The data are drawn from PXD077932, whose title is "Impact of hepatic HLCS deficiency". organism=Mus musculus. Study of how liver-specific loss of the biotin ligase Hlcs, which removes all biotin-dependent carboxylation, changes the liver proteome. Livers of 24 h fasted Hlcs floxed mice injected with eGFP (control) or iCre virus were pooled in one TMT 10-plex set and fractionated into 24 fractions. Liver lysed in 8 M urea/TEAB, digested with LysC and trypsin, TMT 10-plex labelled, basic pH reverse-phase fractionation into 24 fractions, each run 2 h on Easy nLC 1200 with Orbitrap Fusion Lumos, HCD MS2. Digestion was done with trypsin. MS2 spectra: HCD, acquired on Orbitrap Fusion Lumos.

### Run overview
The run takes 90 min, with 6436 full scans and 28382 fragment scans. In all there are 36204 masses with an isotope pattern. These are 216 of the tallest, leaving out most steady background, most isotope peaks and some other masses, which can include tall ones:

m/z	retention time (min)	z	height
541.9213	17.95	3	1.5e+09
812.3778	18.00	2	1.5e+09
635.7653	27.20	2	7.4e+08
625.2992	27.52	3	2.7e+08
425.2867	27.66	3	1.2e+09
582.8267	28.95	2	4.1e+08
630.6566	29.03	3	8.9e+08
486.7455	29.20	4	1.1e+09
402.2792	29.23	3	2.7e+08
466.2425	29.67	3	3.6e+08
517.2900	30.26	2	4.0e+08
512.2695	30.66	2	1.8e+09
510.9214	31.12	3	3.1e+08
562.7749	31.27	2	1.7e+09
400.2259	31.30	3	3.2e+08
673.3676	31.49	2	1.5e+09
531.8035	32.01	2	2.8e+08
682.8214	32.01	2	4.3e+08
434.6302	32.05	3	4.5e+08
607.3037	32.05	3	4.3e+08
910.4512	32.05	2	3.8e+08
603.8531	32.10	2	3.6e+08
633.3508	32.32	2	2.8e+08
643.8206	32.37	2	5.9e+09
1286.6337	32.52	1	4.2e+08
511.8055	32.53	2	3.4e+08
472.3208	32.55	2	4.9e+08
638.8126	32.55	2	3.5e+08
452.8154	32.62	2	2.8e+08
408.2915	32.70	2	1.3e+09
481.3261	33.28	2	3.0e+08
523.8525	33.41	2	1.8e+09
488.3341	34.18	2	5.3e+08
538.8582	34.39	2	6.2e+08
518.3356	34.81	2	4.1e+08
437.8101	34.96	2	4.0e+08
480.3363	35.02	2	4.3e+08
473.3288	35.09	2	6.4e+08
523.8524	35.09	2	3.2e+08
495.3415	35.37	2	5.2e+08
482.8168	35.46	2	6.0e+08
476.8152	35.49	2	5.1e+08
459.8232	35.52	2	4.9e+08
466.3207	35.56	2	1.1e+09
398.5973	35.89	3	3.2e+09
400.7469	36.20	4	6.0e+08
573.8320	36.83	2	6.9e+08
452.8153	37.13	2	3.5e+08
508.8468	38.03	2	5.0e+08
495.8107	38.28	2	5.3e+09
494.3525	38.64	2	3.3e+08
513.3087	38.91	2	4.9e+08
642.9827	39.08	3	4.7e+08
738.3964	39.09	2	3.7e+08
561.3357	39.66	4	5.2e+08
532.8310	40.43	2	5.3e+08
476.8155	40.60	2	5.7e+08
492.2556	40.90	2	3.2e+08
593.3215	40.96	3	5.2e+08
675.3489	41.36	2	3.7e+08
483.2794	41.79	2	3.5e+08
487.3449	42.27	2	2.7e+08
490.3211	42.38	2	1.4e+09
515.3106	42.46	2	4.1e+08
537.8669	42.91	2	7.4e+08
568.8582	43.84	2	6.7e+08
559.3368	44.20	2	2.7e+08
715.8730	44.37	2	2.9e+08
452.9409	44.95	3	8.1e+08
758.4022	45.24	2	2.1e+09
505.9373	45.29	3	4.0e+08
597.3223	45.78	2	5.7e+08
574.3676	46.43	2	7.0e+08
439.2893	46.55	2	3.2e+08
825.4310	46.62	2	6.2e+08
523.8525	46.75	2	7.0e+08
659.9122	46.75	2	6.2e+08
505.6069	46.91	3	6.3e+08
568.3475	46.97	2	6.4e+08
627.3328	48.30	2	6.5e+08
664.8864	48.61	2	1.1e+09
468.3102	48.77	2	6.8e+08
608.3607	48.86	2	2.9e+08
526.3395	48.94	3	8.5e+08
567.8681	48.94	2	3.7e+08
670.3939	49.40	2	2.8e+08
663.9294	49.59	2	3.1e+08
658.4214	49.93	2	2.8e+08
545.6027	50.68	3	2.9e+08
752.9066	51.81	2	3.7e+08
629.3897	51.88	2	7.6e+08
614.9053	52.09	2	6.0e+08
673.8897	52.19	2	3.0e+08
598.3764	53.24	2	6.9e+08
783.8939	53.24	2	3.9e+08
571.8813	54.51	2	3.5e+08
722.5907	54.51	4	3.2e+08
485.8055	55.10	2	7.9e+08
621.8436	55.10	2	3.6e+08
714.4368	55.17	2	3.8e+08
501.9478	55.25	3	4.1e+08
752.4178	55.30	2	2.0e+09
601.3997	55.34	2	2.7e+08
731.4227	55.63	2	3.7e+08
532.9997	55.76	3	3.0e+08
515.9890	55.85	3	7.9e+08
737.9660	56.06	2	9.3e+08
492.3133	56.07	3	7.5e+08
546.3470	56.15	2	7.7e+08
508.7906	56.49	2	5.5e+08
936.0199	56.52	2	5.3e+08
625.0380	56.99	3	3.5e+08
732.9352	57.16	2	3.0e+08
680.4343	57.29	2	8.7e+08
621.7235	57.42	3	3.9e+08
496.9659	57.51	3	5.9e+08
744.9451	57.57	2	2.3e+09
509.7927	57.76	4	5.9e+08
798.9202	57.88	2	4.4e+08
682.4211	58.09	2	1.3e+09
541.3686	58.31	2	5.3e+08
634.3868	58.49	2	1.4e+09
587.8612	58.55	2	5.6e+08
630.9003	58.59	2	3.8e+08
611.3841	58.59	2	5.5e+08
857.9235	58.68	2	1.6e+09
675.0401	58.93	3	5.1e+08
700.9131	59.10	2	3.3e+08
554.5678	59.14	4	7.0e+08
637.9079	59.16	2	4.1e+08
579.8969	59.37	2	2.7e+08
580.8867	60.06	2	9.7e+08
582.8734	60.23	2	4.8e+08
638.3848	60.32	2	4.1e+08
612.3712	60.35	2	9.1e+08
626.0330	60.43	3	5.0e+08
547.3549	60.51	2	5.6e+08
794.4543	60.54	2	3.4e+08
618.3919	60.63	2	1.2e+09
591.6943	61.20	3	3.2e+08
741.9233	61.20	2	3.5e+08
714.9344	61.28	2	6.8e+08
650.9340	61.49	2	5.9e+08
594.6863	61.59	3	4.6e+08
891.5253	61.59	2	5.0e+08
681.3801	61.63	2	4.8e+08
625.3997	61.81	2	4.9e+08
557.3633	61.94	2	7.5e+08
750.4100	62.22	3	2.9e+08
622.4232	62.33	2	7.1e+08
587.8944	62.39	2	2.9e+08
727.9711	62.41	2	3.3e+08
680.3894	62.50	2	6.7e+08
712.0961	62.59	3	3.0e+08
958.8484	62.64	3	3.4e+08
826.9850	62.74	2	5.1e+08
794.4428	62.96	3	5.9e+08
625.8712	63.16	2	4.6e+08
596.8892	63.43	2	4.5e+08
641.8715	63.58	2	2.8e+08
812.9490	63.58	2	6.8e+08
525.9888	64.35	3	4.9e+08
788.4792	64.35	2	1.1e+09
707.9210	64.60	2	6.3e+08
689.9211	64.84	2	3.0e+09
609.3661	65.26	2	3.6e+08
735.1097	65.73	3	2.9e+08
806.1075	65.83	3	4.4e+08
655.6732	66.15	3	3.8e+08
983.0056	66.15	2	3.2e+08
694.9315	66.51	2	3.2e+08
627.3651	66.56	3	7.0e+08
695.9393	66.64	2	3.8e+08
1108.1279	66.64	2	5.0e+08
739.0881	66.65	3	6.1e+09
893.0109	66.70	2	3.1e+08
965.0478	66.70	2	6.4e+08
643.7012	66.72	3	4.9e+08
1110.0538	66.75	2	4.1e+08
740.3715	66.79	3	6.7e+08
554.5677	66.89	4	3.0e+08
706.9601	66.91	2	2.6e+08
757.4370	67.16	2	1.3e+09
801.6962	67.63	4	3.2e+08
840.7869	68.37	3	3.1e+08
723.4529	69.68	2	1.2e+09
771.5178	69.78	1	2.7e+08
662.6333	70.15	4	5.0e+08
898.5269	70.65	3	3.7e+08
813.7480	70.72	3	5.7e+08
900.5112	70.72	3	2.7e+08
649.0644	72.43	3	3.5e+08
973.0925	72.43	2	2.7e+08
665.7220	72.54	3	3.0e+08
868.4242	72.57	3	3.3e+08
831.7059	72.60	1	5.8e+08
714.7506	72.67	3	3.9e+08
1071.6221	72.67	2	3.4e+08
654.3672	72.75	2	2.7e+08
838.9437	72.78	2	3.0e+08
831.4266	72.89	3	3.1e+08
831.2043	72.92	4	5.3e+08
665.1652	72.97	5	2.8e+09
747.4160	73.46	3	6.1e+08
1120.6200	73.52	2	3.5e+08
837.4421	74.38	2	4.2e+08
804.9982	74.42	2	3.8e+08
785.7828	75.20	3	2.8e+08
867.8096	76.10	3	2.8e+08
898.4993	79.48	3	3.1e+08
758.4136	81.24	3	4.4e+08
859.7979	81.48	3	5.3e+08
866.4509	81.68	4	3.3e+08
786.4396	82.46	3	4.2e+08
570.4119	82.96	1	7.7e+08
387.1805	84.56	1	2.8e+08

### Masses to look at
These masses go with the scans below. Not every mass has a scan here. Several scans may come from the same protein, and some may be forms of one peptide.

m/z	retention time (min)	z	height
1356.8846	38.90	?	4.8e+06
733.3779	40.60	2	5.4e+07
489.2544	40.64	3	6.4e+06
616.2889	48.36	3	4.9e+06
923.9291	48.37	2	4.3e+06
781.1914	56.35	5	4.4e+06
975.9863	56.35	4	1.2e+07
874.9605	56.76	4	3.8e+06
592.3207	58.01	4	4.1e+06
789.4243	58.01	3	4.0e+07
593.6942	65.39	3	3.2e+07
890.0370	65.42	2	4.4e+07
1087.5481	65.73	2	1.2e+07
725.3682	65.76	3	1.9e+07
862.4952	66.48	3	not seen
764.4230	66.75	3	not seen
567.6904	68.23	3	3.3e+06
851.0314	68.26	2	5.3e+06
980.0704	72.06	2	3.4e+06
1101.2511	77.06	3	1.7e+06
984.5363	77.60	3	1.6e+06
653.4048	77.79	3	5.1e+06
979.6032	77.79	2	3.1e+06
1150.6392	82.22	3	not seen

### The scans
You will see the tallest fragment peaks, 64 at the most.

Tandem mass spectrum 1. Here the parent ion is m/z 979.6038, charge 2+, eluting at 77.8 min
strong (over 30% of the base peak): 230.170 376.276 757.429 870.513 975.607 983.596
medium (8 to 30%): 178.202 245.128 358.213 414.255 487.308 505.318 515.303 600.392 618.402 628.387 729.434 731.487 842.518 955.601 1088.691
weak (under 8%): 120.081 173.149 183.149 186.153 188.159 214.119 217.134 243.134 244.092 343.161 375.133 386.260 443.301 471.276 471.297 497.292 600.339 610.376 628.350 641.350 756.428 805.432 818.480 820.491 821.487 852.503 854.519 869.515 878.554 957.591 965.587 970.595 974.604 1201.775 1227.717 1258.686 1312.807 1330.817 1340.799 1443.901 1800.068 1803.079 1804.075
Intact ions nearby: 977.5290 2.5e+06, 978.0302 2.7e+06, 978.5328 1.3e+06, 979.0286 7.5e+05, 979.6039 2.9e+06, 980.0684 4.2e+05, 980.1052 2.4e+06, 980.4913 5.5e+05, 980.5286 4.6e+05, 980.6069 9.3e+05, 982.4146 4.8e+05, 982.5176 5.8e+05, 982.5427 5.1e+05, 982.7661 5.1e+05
Peptide: [TMT6plex]-PSTIELIPFIIEK[TMT6plex]
Reliability: 0.99
Alternatives: n/a
Fragment annotation:
870.513: b6
975.607: y6
757.429: b5
983.596: b7
230.170: cleaved tag
376.276: y1
515.303: b3
618.402: y3
505.318: y2
628.387: b4
842.518: a6
1088.691: y7
245.128: internal-PF
955.601: a7
487.308: a3
731.487: y4
729.434: a5
358.213: internal-IPF
414.255: b2
600.392: y3-H2O
1330.817: y9
1201.775: y8
1227.717: b9
957.591: y6-H2O
878.554: y5
497.292: b3-H2O
970.595: precursor-H2O 2+
217.134: internal-PF-CO
610.376: b4-H2O
120.081: imm F
386.260: a2
1443.901: y10
1340.799: b10
600.339: internal-PFIIE
852.503: b6-H2O
243.134: internal-IE
965.587: b7-H2O
1312.807: y9-H2O
471.297: internal-LIPF

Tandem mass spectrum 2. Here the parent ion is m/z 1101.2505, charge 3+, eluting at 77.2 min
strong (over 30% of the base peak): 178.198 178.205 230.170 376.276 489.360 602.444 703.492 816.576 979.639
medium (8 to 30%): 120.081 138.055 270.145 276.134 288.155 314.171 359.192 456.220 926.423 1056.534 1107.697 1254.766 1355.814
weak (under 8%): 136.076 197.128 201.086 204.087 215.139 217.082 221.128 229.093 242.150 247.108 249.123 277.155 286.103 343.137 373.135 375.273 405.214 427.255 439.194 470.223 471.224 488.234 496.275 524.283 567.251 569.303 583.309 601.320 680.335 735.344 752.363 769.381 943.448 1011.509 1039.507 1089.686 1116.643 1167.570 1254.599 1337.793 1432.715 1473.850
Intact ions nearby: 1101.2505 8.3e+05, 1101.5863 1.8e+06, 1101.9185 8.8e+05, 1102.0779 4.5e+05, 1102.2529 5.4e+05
Peptide: SSIAELNNNIQSVSDTSSVTFQYLTLLK[TMT6plex]
Reliability: 0.99
Alternatives: n/a
Fragment annotation:
489.360: y2
376.276: y1
703.492: y4
816.576: y5
602.444: y3
979.639: y6
230.170: cleaved tag
1355.814: y9
1107.697: y7
270.145: b3-H2O
120.081: imm F
1254.766: y8
276.134: internal-FQ
288.155: b3
1056.534: b10
926.423: b9-NH3
314.171: internal-IAE
359.192: b4
456.220: internal-LNNN
215.139: internal-LT
229.093: internal-NN
488.234: b5
1167.570: b11-NH3
601.320: b6
217.082: internal-DT
943.448: b9
197.128: internal-LT-H2O
249.123: internal-TF
136.076: imm Y
405.214: internal-QYL
277.155: internal-YL
470.223: b5-H2O
427.255: internal-IAEL
242.150: internal-IQ
583.309: b6-H2O
1089.686: y7-H2O
343.137: internal-NNN
1039.507: b10-NH3
221.128: internal-TF-CO
201.086: internal-AE
1337.793: y9-H2O
1254.599: b12-NH3

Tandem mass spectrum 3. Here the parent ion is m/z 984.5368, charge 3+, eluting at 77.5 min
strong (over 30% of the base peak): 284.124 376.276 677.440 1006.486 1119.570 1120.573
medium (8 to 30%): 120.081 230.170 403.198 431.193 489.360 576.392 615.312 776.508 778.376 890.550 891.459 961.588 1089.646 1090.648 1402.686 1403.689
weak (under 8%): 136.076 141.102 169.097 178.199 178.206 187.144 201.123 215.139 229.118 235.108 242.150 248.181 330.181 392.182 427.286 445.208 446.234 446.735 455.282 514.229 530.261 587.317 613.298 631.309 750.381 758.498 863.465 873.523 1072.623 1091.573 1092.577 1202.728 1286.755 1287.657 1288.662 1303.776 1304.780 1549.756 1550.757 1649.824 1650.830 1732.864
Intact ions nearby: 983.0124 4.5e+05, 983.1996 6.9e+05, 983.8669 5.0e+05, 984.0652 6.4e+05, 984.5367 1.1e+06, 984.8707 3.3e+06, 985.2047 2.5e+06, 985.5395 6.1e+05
Peptide: [TMT6plex]-PGAC[Carbamidomethyl]YIDIPADFVTLQANVTSIK[TMT6plex]
Reliability: 0.99
Alternatives: n/a
Fragment annotation:
1006.486: b7
1120.573: b8 isotope
1119.570: b8
284.124: internal-PAD
376.276: y1
677.440: y4
230.170: cleaved tag
778.376: b5
576.392: y3
1403.689: b11 isotope
961.588: y7
890.550: y6
615.312: b4
489.360: y2
891.459: b6
120.081: imm F
1402.686: b11
431.193: internal-PADF
776.508: y5
1090.648: y8 isotope
1089.646: y8
136.076: imm Y
455.282: b3
187.144: internal-TL-CO
750.381: a5
1072.623: y8-NH3
1092.577: a8 isotope
1304.780: y10 isotope
1091.573: a8
169.097: internal-PA
1303.776: y10
201.123: internal-VT
758.498: y5-H2O
1288.662: b10 isotope
141.102: internal-PA-CO
863.465: a6
427.286: a3
530.261: internal-PADFV
215.139: internal-TL
587.317: a4
229.118: internal-ID
1287.657: b10
242.150: internal-LQ
1202.728: y9
392.182: internal-YID
1549.756: b12
631.309: internal-PADFVT
873.523: y6-NH3
1286.755: y10-NH3

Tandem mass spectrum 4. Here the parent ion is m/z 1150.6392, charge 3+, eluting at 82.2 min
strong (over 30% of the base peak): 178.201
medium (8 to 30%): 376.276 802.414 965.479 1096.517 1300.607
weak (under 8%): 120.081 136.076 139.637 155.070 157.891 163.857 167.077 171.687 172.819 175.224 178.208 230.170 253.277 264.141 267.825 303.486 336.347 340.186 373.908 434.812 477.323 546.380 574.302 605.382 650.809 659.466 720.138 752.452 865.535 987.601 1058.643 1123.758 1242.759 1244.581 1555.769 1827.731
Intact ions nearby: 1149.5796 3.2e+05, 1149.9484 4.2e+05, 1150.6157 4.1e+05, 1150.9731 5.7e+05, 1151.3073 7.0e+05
Peptide: [TMT6plex]-TQDVEYMFGVVGIPVTEIALAAQELGIK[TMT6plex]
Reliability: 0.90
Alternatives: n/a
Fragment annotation:
376.276: y1
1096.517: b7
1300.607: b9
802.414: b5
965.479: b6
230.170: cleaved tag
987.601: y7
546.380: y3
659.466: y4
1555.769: b12
1058.643: y8
574.302: b3
120.081: imm F
136.076: imm Y
1242.759: y10

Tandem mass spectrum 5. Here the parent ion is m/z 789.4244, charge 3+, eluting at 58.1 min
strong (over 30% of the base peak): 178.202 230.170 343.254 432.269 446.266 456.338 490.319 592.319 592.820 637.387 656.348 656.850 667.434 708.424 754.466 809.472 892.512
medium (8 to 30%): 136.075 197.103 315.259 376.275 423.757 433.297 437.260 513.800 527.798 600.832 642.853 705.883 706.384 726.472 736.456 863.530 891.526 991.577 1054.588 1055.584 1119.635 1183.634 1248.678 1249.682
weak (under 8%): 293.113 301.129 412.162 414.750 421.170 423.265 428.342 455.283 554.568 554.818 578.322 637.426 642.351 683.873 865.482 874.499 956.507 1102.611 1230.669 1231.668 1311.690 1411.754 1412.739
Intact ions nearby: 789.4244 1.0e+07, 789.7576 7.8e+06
Peptide: [TMT6plex]-LLPNSHYEQVM[Oxidation]TAFGGK[TMT6plex]
Reliability: 0.99
Alternatives: n/a
Fragment annotation:
754.466: b5
456.338: b2
490.319: y3
637.387: y4
892.512: y7-CH4SO
592.820: b8 2+ isotope
446.266: b6 2+
656.850: b9 2+ isotope
592.319: b8 2+
230.170: cleaved tag
809.472: y6
708.424: y5
656.348: b9 2+
667.434: b4
343.254: b1
891.526: b6
736.456: b5-H2O
527.798: b7 2+
433.297: y2
991.577: y8-CH4SO
376.275: y1
726.472: a5
437.260: b6-H2O 2+
315.259: a1
706.384: b10 2+ isotope
136.075: imm Y
863.530: a6
1249.682: y10-CH4SO isotope
1248.678: y10-CH4SO
705.883: b10 2+
1119.635: y9-CH4SO
1055.584: y8
1054.588: b7
1183.634: b8
956.507: y7
1311.690: b9
874.499: b6-NH3
428.342: a2
301.129: internal-HY
421.170: internal-YEQ
293.113: internal-YE

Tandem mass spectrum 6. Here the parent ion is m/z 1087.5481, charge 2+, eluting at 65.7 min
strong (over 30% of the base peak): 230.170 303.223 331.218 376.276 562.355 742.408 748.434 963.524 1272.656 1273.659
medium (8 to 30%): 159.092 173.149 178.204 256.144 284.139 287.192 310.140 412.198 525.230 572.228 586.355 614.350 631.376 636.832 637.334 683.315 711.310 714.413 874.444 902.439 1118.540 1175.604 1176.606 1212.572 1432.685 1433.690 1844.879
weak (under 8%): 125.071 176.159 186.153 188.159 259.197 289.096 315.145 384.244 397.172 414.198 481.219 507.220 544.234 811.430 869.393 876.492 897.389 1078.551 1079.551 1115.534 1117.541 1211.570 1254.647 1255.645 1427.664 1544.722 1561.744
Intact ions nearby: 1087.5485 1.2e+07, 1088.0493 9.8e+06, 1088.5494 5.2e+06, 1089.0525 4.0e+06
Peptide: [TMT6plex]-TPWQC[Carbamidomethyl]PPDSQWWK[TMT6plex]
Reliability: 0.99
Alternatives: n/a
Fragment annotation:
230.170: cleaved tag
331.218: b1
1272.656: y8
562.355: y2
376.276: y1
303.223: a1
963.524: y5
742.408: b4
748.434: y3
874.444: a5
284.139: internal-PW
1176.606: y7 isotope
902.439: b5
1175.604: y7
412.198: internal-PWQ
586.355: a3
614.350: b3
714.413: a4
637.334: y8 2+ isotope
256.144: internal-PW-CO
159.092: imm W
636.832: y8 2+
525.230: internal-PPDSQ
572.228: internal-PWQC[Carbamidomethyl]
1212.572: b8 isotope
1432.685: y9
310.140: internal-PPD
711.310: internal-PPDSQW
1211.570: b8
1079.551: y6 isotope
876.492: y4
1078.551: y6
397.172: internal-PPDS
315.145: internal-WQ
1254.647: y8-H2O
289.096: internal-QC[Carbamidomethyl]

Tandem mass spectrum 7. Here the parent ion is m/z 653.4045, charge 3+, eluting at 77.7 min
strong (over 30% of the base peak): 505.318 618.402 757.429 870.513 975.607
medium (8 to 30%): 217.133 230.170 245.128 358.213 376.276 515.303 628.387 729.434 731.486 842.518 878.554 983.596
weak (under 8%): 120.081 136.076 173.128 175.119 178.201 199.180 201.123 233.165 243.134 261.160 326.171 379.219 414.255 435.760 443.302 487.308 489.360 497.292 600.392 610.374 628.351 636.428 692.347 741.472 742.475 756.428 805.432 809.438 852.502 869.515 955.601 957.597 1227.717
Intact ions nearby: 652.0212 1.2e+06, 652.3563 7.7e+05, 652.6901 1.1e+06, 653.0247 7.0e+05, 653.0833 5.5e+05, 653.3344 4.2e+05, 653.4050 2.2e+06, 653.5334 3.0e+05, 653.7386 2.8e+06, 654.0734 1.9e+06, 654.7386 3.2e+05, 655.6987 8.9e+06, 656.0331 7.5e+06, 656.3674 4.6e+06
The same neutral mass as scan 1, at another charge and at about the same time. Recurring here: scan 1's b7, b9, y1, y2, y3, y4, y5 and y6.
Peptide: [TMT6plex]-PSTIELIPFIIEK[TMT6plex]
Reliability: 0.99
Alternatives: n/a
Fragment annotation:
757.429: b5
870.513: b6
618.402: y3
975.607: y6
505.318: y2
245.128: internal-PF
731.486: y4
983.596: b7
376.276: y1
217.133: internal-PF-CO
628.387: b4
515.303: b3
878.554: y5
230.170: cleaved tag
729.434: a5
358.213: internal-IPF
842.518: a6
120.081: imm F
487.308: a3
600.392: y3-H2O
955.601: a7
497.292: b3-H2O
610.374: b4-H2O
233.165: internal-FI-CO
414.255: b2
261.160: internal-FI
1227.717: b9
957.597: y6-H2O
852.502: b6-H2O
243.134: internal-IE

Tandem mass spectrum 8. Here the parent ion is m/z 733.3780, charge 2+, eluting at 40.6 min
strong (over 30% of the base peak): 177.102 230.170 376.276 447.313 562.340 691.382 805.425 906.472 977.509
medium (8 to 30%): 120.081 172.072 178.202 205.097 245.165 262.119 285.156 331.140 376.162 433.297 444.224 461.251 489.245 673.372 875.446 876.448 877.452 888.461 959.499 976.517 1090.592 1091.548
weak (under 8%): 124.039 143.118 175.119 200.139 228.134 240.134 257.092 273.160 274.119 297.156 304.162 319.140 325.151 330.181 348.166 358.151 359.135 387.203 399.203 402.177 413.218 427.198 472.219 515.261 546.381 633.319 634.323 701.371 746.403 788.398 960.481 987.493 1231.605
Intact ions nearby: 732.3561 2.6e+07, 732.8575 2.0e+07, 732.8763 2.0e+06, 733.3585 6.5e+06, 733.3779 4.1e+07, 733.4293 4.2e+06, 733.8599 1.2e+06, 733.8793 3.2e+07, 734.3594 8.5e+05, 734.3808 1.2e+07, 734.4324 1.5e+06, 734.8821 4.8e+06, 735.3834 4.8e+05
Peptide: GFGNIATNEDAK[TMT6plex]
Reliability: 0.99
Alternatives: n/a
Fragment annotation:
977.509: y7
447.313: y2
906.472: y6
562.340: y3
805.425: y5
376.276: y1
177.102: a2
230.170: cleaved tag
691.382: y4
120.081: imm F
205.097: b2
959.499: y7-H2O
376.162: b4
172.072: internal-GN
673.372: y4-H2O
1090.592: y8
888.461: y6-H2O
489.245: b5
461.251: a5
285.156: internal-GNI
262.119: b3
228.134: internal-NI
788.398: y5-NH3
960.481: y7-NH3
472.219: b5-NH3
200.139: internal-NI-CO
319.140: internal-FGN
348.166: a4
359.135: b4-NH3
358.151: b4-H2O

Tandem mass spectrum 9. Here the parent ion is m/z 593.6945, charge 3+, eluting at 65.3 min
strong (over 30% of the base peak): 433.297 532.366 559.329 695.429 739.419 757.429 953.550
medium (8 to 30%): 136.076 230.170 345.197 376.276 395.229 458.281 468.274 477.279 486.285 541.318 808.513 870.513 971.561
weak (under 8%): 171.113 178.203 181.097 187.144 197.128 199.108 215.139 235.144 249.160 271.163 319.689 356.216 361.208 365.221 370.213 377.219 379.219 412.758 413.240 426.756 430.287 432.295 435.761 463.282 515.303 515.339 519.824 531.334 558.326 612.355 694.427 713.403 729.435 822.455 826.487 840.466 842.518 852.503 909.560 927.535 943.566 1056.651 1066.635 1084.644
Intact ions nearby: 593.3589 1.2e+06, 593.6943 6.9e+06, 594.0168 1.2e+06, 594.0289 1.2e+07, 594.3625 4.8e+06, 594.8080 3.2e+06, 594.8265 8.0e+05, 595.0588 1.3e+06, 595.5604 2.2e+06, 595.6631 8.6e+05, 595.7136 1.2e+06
Peptide: [TMT6plex]-DITPTLTLYVGK[TMT6plex]
Reliability: 0.99
Alternatives: n/a
Fragment annotation:
433.297: y2
559.329: b3
757.429: b5
532.366: y3
953.550: b7-H2O
695.429: y4
739.419: b5-H2O
870.513: b6
971.561: b7
136.076: imm Y
458.281: b2
230.170: cleaved tag
376.276: y1
541.318: b3-H2O
345.197: b1
808.513: y5
729.435: a5
842.518: a6
1084.644: b8
197.128: internal-IT-H2O
187.144: internal-IT-CO
430.287: a2
909.560: y6
531.334: a3
215.139: internal-IT
852.503: b6-H2O
1066.635: b8-H2O
181.097: internal-TP-H2O
171.113: internal-TP-CO
199.108: internal-TP
515.339: y3-NH3
943.566: a7
413.240: internal-ITPT
1056.651: a8

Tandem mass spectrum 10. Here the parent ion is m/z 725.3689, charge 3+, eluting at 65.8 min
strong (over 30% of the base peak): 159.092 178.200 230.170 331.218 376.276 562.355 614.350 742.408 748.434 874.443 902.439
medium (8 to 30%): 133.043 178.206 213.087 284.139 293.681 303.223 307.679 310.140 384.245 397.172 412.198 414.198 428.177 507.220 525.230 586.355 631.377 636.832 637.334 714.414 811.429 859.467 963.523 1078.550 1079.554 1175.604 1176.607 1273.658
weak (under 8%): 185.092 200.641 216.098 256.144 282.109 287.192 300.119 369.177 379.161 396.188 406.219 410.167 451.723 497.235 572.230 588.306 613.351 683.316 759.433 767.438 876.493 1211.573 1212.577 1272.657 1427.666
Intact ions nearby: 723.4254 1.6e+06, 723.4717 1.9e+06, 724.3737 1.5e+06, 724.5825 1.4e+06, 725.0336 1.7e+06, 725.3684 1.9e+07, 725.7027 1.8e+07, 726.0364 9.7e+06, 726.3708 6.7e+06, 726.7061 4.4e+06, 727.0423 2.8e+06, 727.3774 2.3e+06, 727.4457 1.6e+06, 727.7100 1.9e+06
The same neutral mass as scan 6, in a different charge state and at about the same time. Shared peaks include scan 6's y2, y3, y4, y5, y6, y7, y8 and y8 2+.
Peptide: [TMT6plex]-TPWQC[Carbamidomethyl]PPDSQWWK[TMT6plex]
Reliability: 0.99
Alternatives: n/a
Fragment annotation:
562.355: y2
376.276: y1
742.408: b4
331.218: b1
748.434: y3
902.439: b5
230.170: cleaved tag
159.092: imm W
874.443: a5
614.350: b3
310.140: internal-PPD
1176.607: y7 isotope
963.523: y5
1175.604: y7
714.414: a4
133.043: imm C(cam)
525.230: internal-PPDSQ
586.355: a3
636.832: y8 2+
412.198: internal-PWQ
303.223: a1
284.139: internal-PW
397.172: internal-PPDS
859.467: y4-NH3
213.087: internal-PD
1079.554: y6 isotope
1078.550: y6
428.177: internal-PDSQ
1272.657: y8
1212.577: b8 isotope
876.493: y4
300.119: internal-PDS
588.306: y7 2+
256.144: internal-PW-CO
572.230: internal-PWQC[Carbamidomethyl]
216.098: internal-SQ
1211.573: b8
185.092: internal-PD-CO
282.109: internal-PDS-H2O

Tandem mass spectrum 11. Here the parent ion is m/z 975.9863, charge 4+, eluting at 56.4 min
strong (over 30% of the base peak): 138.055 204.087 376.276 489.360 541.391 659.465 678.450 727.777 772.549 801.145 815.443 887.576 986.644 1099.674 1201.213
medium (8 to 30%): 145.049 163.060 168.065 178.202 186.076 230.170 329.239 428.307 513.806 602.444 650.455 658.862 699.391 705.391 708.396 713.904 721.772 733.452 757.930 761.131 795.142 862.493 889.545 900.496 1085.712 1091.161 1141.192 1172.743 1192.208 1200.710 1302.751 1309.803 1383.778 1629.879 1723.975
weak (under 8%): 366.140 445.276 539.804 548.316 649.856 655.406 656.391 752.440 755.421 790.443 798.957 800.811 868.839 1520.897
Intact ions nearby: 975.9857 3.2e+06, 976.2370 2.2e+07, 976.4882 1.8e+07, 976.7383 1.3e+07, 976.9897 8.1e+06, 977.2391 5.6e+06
Peptide: [TMT6plex]-VVLHPN[Glycan:HexNAc2Hex8]HSVVDIGLIK[TMT6plex]
Reliability: 0.90
Alternatives: n/a
Fragment annotation:
1201.213: Y1 2+
678.450: b4
659.465: y4
138.055: HexNAc fragment oxonium
801.145: Y1 3+
204.087: HexNAc oxonium
772.549: y5
986.644: y7
376.276: y1
887.576: y6
541.391: b3
489.360: y2
1099.674: Y0 2+
1172.743: y9
733.452: Y0 3+
168.065: HexNAc-2H2O oxonium
428.307: b2
1085.712: y8
650.455: a4
1302.751: Y2 2+
602.444: y3
713.904: b11 2+
1309.803: y10
186.076: HexNAc-H2O oxonium
230.170: cleaved tag
705.391: b11-NH3 2+
1383.778: Y3 2+
329.239: b1
513.806: b7 2+
889.545: b6
656.391: b10 2+
868.839: Y2 3+
366.140: HexHexNAc oxonium
798.957: b13 2+
548.316: b8-H2O 2+
752.440: y12-NH3 2+
1520.897: y12
790.443: b13-NH3 2+
655.406: y10 2+
445.276: b6 2+

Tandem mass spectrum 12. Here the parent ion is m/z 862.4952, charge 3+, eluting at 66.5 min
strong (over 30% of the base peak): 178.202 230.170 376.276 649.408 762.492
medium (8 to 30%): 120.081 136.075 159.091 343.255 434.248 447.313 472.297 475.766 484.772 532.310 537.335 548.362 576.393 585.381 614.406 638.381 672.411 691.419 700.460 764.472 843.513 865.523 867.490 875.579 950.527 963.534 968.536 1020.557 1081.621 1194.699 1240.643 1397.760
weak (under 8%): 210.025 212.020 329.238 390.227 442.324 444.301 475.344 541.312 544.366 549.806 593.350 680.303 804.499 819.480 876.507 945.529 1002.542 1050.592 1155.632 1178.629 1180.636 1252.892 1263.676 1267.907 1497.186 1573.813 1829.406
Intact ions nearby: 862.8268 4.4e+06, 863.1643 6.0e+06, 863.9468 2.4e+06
Peptide: [TMT6plex]-HGLTTGATLISDQWLLTTAK[TMT6plex]
Reliability: 0.99
Alternatives: n/a
Fragment annotation:
376.276: y1
230.170: cleaved tag
649.408: y4
762.492: y5
475.766: b8-H2O 2+
484.772: b8 2+
447.313: y2
950.527: b8-H2O
968.536: b8
159.091: imm W
548.362: y3
1081.621: b9
532.310: b9-H2O 2+
434.248: b7 2+
867.490: b7
875.579: y6
638.381: b4
1194.699: b10
537.335: b3
541.312: b9 2+

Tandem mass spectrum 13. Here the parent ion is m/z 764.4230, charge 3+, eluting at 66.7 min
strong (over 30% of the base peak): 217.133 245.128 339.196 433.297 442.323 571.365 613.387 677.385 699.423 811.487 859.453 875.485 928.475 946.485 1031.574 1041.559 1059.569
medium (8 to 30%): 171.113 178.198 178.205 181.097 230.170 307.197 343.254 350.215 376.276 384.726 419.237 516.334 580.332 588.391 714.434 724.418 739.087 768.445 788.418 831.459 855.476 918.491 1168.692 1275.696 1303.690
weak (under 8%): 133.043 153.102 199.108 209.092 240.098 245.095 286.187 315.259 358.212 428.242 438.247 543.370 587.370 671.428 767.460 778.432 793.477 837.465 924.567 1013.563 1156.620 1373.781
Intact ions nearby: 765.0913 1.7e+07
Peptide: [TMT6plex]-LVEQC[Carbamidomethyl]SLPFLPTPM[Oxidation]GK[TMT6plex]
Reliability: 0.99
Alternatives: n/a
Fragment annotation:
946.485: b6
613.387: y4-CH4SO
811.487: y6-CH4SO
1059.569: b7
928.475: b6-H2O
339.196: y4 2+
571.365: b3
677.385: y4
217.133: internal-PF-CO
433.297: y2
1031.574: a7
875.485: y6
699.423: b4
859.453: b5
442.323: b2
245.128: internal-PF
1041.559: b7-H2O
230.170: cleaved tag
516.334: y3-CH4SO
918.491: a6
343.254: b1
580.332: y3
831.459: a5
307.197: y4-CH4SO 2+
714.434: y5-CH4SO
1303.690: b9
376.276: y1
1275.696: a9
181.097: internal-PT-H2O
171.113: internal-PT-CO
1168.692: y9-CH4SO
778.432: y5
671.428: a4
358.212: internal-LPF
245.095: internal-PM[Oxidation]
315.259: a1
438.247: y6 2+
199.108: internal-PT
543.370: a3
1156.620: b8
924.567: y7-CH4SO
133.043: imm C(cam)

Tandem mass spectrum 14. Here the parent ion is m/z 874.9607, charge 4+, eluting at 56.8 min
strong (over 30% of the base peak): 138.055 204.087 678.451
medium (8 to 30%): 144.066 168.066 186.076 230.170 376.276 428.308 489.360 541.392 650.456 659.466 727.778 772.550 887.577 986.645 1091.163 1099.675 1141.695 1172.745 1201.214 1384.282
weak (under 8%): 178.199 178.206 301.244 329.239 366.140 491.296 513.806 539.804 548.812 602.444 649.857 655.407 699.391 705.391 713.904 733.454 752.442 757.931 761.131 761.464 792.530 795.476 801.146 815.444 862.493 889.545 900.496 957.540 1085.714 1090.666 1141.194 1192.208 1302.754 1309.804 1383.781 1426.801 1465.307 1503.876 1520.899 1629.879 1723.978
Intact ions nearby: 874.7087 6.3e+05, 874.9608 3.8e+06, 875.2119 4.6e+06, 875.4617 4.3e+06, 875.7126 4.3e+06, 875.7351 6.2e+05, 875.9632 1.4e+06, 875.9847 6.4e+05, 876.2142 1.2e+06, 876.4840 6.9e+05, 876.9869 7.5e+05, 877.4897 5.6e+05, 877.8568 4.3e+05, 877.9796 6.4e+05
Peptide: [TMT6plex]-VVLHPN[Glycan:HexNAc4Hex3]HSVVDIGLIK[TMT6plex]
Reliability: 0.90
Alternatives: n/a
Fragment annotation:
138.055: HexNAc fragment oxonium
204.087: HexNAc oxonium
678.451: b4
1201.214: Y1 2+
186.076: HexNAc-H2O oxonium
541.392: b3
168.066: HexNAc-2H2O oxonium
659.466: y4
772.550: y5
376.276: y1
887.577: y6
144.066: HexNAc fragment oxonium
986.645: y7
428.308: b2
1099.675: Y0 2+
489.360: y2
1172.745: y9
650.456: a4
230.170: cleaved tag
1384.282: Y3 2+ isotope
329.239: b1
1085.714: y8
1309.804: y10
801.146: Y1 3+
602.444: y3
1302.754: Y2 2+
705.391: b11-NH3 2+
733.454: Y0 3+
1383.781: Y3 2+
1520.899: y12
889.545: b6
366.140: HexHexNAc oxonium
713.904: b11 2+
1503.876: y12-NH3
301.244: a1
513.806: b7 2+
1426.801: b11
752.442: y12-NH3 2+
548.812: b8-NH3 2+
655.407: y10 2+

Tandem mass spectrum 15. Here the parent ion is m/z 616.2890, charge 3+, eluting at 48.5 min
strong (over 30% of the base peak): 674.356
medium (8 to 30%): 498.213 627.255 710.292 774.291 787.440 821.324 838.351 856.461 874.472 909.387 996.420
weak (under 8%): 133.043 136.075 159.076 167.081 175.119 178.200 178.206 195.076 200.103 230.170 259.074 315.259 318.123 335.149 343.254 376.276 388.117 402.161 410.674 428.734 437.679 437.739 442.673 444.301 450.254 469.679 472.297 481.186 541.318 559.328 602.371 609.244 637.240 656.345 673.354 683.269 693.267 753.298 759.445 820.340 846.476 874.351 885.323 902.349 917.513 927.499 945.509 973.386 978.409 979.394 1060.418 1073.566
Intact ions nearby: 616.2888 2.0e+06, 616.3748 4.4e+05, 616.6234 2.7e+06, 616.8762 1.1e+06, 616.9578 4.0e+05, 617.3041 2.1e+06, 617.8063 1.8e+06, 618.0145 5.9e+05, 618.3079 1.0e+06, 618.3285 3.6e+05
Peptide: [TMT6plex]-LESDISAQM[Oxidation]EYC[Carbamidomethyl]R
Reliability: 0.99
Alternatives: n/a
Fragment annotation:
674.356: b4
710.292: y5-CH4SO
856.461: b6-H2O
787.440: b5
627.255: y4
838.351: y6-CH4SO
874.472: b6
498.213: y3
909.387: y7-CH4SO
996.420: y8-CH4SO
774.291: y5
472.297: b2
230.170: cleaved tag
559.328: b3
343.254: b1
175.119: y1
335.149: y2
945.509: b7
318.123: y2-NH3
609.244: y4-H2O
902.349: y6
656.345: b4-H2O
442.673: y6-H2O 2+
759.445: a5
846.476: a6
541.318: b3-H2O
885.323: y6-NH3
481.186: y3-NH3
315.259: a1
927.499: b7-H2O
159.076: internal-SA
973.386: y7
200.103: internal-AQ
136.075: imm Y
1060.418: y8
917.513: a7
1073.566: b8
133.043: imm C(cam)
444.301: a2

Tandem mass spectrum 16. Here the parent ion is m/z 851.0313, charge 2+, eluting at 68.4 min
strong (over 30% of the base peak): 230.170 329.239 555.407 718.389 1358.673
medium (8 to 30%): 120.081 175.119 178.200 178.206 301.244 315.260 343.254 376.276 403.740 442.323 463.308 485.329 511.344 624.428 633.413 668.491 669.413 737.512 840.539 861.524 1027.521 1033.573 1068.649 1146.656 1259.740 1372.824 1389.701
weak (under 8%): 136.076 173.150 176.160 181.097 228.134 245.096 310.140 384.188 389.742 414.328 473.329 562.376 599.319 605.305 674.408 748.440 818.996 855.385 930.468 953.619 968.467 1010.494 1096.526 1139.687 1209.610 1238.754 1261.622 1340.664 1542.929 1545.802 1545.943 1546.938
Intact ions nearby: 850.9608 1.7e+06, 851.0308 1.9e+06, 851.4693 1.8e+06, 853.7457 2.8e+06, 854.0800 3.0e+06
Peptide: [TMT6plex]-VILLGDIDAVSK[TMT6plex]
Reliability: 0.99
Alternatives: n/a
Fragment annotation:
230.170: cleaved tag
555.407: b3
329.239: b1
442.323: b2
633.413: y4
376.276: y1
840.539: b6
1033.573: y8
301.244: a1
1068.649: b8
463.308: y2
668.491: b4
1259.740: y10
1146.656: y9
861.524: y6
1372.824: y11
1139.687: b9
562.376: y3
748.440: y5
414.328: a2
953.619: b7
1238.754: b10

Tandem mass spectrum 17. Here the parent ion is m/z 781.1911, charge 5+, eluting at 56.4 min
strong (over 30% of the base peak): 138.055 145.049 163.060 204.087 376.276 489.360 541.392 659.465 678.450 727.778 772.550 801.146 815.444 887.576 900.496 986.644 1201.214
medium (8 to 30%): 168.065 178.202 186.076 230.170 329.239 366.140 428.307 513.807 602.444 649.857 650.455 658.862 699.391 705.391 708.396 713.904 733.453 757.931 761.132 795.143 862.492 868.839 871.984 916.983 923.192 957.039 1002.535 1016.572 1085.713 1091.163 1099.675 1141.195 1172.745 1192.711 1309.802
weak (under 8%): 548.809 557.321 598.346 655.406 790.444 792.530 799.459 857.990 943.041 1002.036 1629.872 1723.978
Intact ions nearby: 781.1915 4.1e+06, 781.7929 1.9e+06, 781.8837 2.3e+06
Peptide: [TMT6plex]-VVLHPN[Glycan:HexNAc2Hex8]HSVVDIGLIK[TMT6plex] isolated at M+1
Reliability: 0.90
Alternatives: n/a
Fragment annotation:
376.276: y1
659.465: y4
489.360: y2
138.055: HexNAc fragment oxonium
678.450: b4
801.146: Y1 3+
204.087: HexNAc oxonium
1201.214: Y1 2+
887.576: y6
986.644: y7
541.392: b3
772.550: y5
168.065: HexNAc-2H2O oxonium
602.444: y3
733.453: Y0 3+
230.170: cleaved tag
1085.713: y8
186.076: HexNAc-H2O oxonium
1099.675: Y0 2+
1172.745: y9
428.307: b2
650.455: a4
713.904: b11 2+
868.839: Y2 3+
705.391: b11-NH3 2+
329.239: b1
366.140: HexHexNAc oxonium
1309.802: y10
513.807: b7 2+
655.406: y10 2+
598.346: b9-NH3 2+
557.321: b8 2+
790.444: b13-NH3 2+
548.809: b8-NH3 2+

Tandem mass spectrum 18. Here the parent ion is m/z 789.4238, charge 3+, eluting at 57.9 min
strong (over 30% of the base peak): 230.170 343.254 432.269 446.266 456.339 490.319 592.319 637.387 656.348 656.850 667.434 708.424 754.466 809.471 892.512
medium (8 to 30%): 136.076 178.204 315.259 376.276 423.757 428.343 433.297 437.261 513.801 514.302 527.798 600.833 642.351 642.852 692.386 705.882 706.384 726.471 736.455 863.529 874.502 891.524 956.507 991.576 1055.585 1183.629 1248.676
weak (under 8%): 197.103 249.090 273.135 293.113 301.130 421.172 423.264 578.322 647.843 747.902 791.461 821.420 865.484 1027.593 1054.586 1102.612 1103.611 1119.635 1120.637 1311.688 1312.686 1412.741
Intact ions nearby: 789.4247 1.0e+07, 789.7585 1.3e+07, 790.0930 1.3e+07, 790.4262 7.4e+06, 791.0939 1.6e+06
Same precursor as scan 5 and at about the same time. The peaks in common include that scan's y1, y2, y3, y4, y5, y6, y7 and y8.
Peptide: [TMT6plex]-LLPNSHYEQVM[Oxidation]TAFGGK[TMT6plex]
Reliability: 0.99
Alternatives: n/a
Fragment annotation:
754.466: b5
456.339: b2
637.387: y4
892.512: y7-CH4SO
490.319: y3
592.319: b8 2+
446.266: b6 2+
656.850: b9 2+ isotope
230.170: cleaved tag
708.424: y5
656.348: b9 2+
809.471: y6
667.434: b4
343.254: b1
891.524: b6
527.798: b7 2+
736.455: b5-H2O
726.471: a5
433.297: y2
991.576: y8-CH4SO
437.261: b6-H2O 2+
376.276: y1
863.529: a6
315.259: a1
136.076: imm Y
706.384: b10 2+ isotope
1183.629: b8
428.343: a2
1248.676: y10-CH4SO
705.882: b10 2+
1055.585: y8
874.502: b6-NH3
956.507: y7
1054.586: b7
1312.686: y10
421.172: internal-YEQ
1120.637: y9-CH4SO isotope
1119.635: y9-CH4SO
293.113: internal-YE
301.130: internal-HY
791.461: y6-H2O
1311.688: b9
249.090: internal-M[Oxidation]T
273.135: internal-HY-CO

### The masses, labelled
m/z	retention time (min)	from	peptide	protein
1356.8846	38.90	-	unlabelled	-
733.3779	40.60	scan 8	GFGNIATNEDAK[TMT6plex]	Fgb
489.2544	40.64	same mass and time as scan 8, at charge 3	GFGNIATNEDAK[TMT6plex]	Fgb
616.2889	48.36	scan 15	[TMT6plex]-LESDISAQM[Oxidation]EYC[Carbamidomethyl]R	Fgb
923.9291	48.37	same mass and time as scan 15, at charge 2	[TMT6plex]-LESDISAQM[Oxidation]EYC[Carbamidomethyl]R	Fgb
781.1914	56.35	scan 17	[TMT6plex]-VVLHPN[Glycan:HexNAc2Hex8]HSVVDIGLIK[TMT6plex] isolated at M+1	Hp
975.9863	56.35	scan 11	[TMT6plex]-VVLHPN[Glycan:HexNAc2Hex8]HSVVDIGLIK[TMT6plex]	Hp
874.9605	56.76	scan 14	[TMT6plex]-VVLHPN[Glycan:HexNAc4Hex3]HSVVDIGLIK[TMT6plex]	Hp
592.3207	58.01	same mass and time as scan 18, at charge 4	[TMT6plex]-LLPNSHYEQVM[Oxidation]TAFGGK[TMT6plex]	Hacl1
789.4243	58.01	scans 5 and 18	[TMT6plex]-LLPNSHYEQVM[Oxidation]TAFGGK[TMT6plex]	Hacl1
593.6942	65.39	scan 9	[TMT6plex]-DITPTLTLYVGK[TMT6plex]	Hp
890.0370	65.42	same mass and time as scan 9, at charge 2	[TMT6plex]-DITPTLTLYVGK[TMT6plex]	Hp
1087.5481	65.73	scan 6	[TMT6plex]-TPWQC[Carbamidomethyl]PPDSQWWK[TMT6plex]	Hacl1
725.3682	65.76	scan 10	[TMT6plex]-TPWQC[Carbamidomethyl]PPDSQWWK[TMT6plex]	Hacl1
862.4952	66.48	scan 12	[TMT6plex]-HGLTTGATLISDQWLLTTAK[TMT6plex]	Hp
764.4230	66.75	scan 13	[TMT6plex]-LVEQC[Carbamidomethyl]SLPFLPTPM[Oxidation]GK[TMT6plex]	Hacl1
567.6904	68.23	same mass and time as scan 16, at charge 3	[TMT6plex]-VILLGDIDAVSK[TMT6plex]	Hacl1
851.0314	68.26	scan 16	[TMT6plex]-VILLGDIDAVSK[TMT6plex]	Hacl1
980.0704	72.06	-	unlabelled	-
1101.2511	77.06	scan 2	SSIAELNNNIQSVSDTSSVTFQYLTLLK[TMT6plex]	Fgb
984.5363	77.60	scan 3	[TMT6plex]-PGAC[Carbamidomethyl]YIDIPADFVTLQANVTSIK[TMT6plex]	Hacl1
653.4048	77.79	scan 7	[TMT6plex]-PSTIELIPFIIEK[TMT6plex]	Hacl1
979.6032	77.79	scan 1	[TMT6plex]-PSTIELIPFIIEK[TMT6plex]	Hacl1
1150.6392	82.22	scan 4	[TMT6plex]-TQDVEYMFGVVGIPVTEIALAAQELGIK[TMT6plex]	Hacl1

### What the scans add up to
- Scans 1, 3, 4, 5, 6, 7, 10, 13, 16 and 18: 7 peptides of 2-hydroxyacyl-CoA lyase 1 (Hacl1, Q9QXE0). These scans cover residues 29-56, 144-156, 166-188, 239-254, 322-333, 342-354 and 515-531 of its 581 residues.
- Scans 2, 8 and 15: 3 peptides of Fibrinogen beta chain (Fgb, Q8K0E8). These scans cover residues 115-142, 202-214 and 292-303 of its 481 residues.
- Scans 9, 11, 12, 14 and 17: 3 peptides of Haptoglobin (Hp, Q61646). These scans cover residues 124-143, 157-168 and 177-192 of its 347 residues.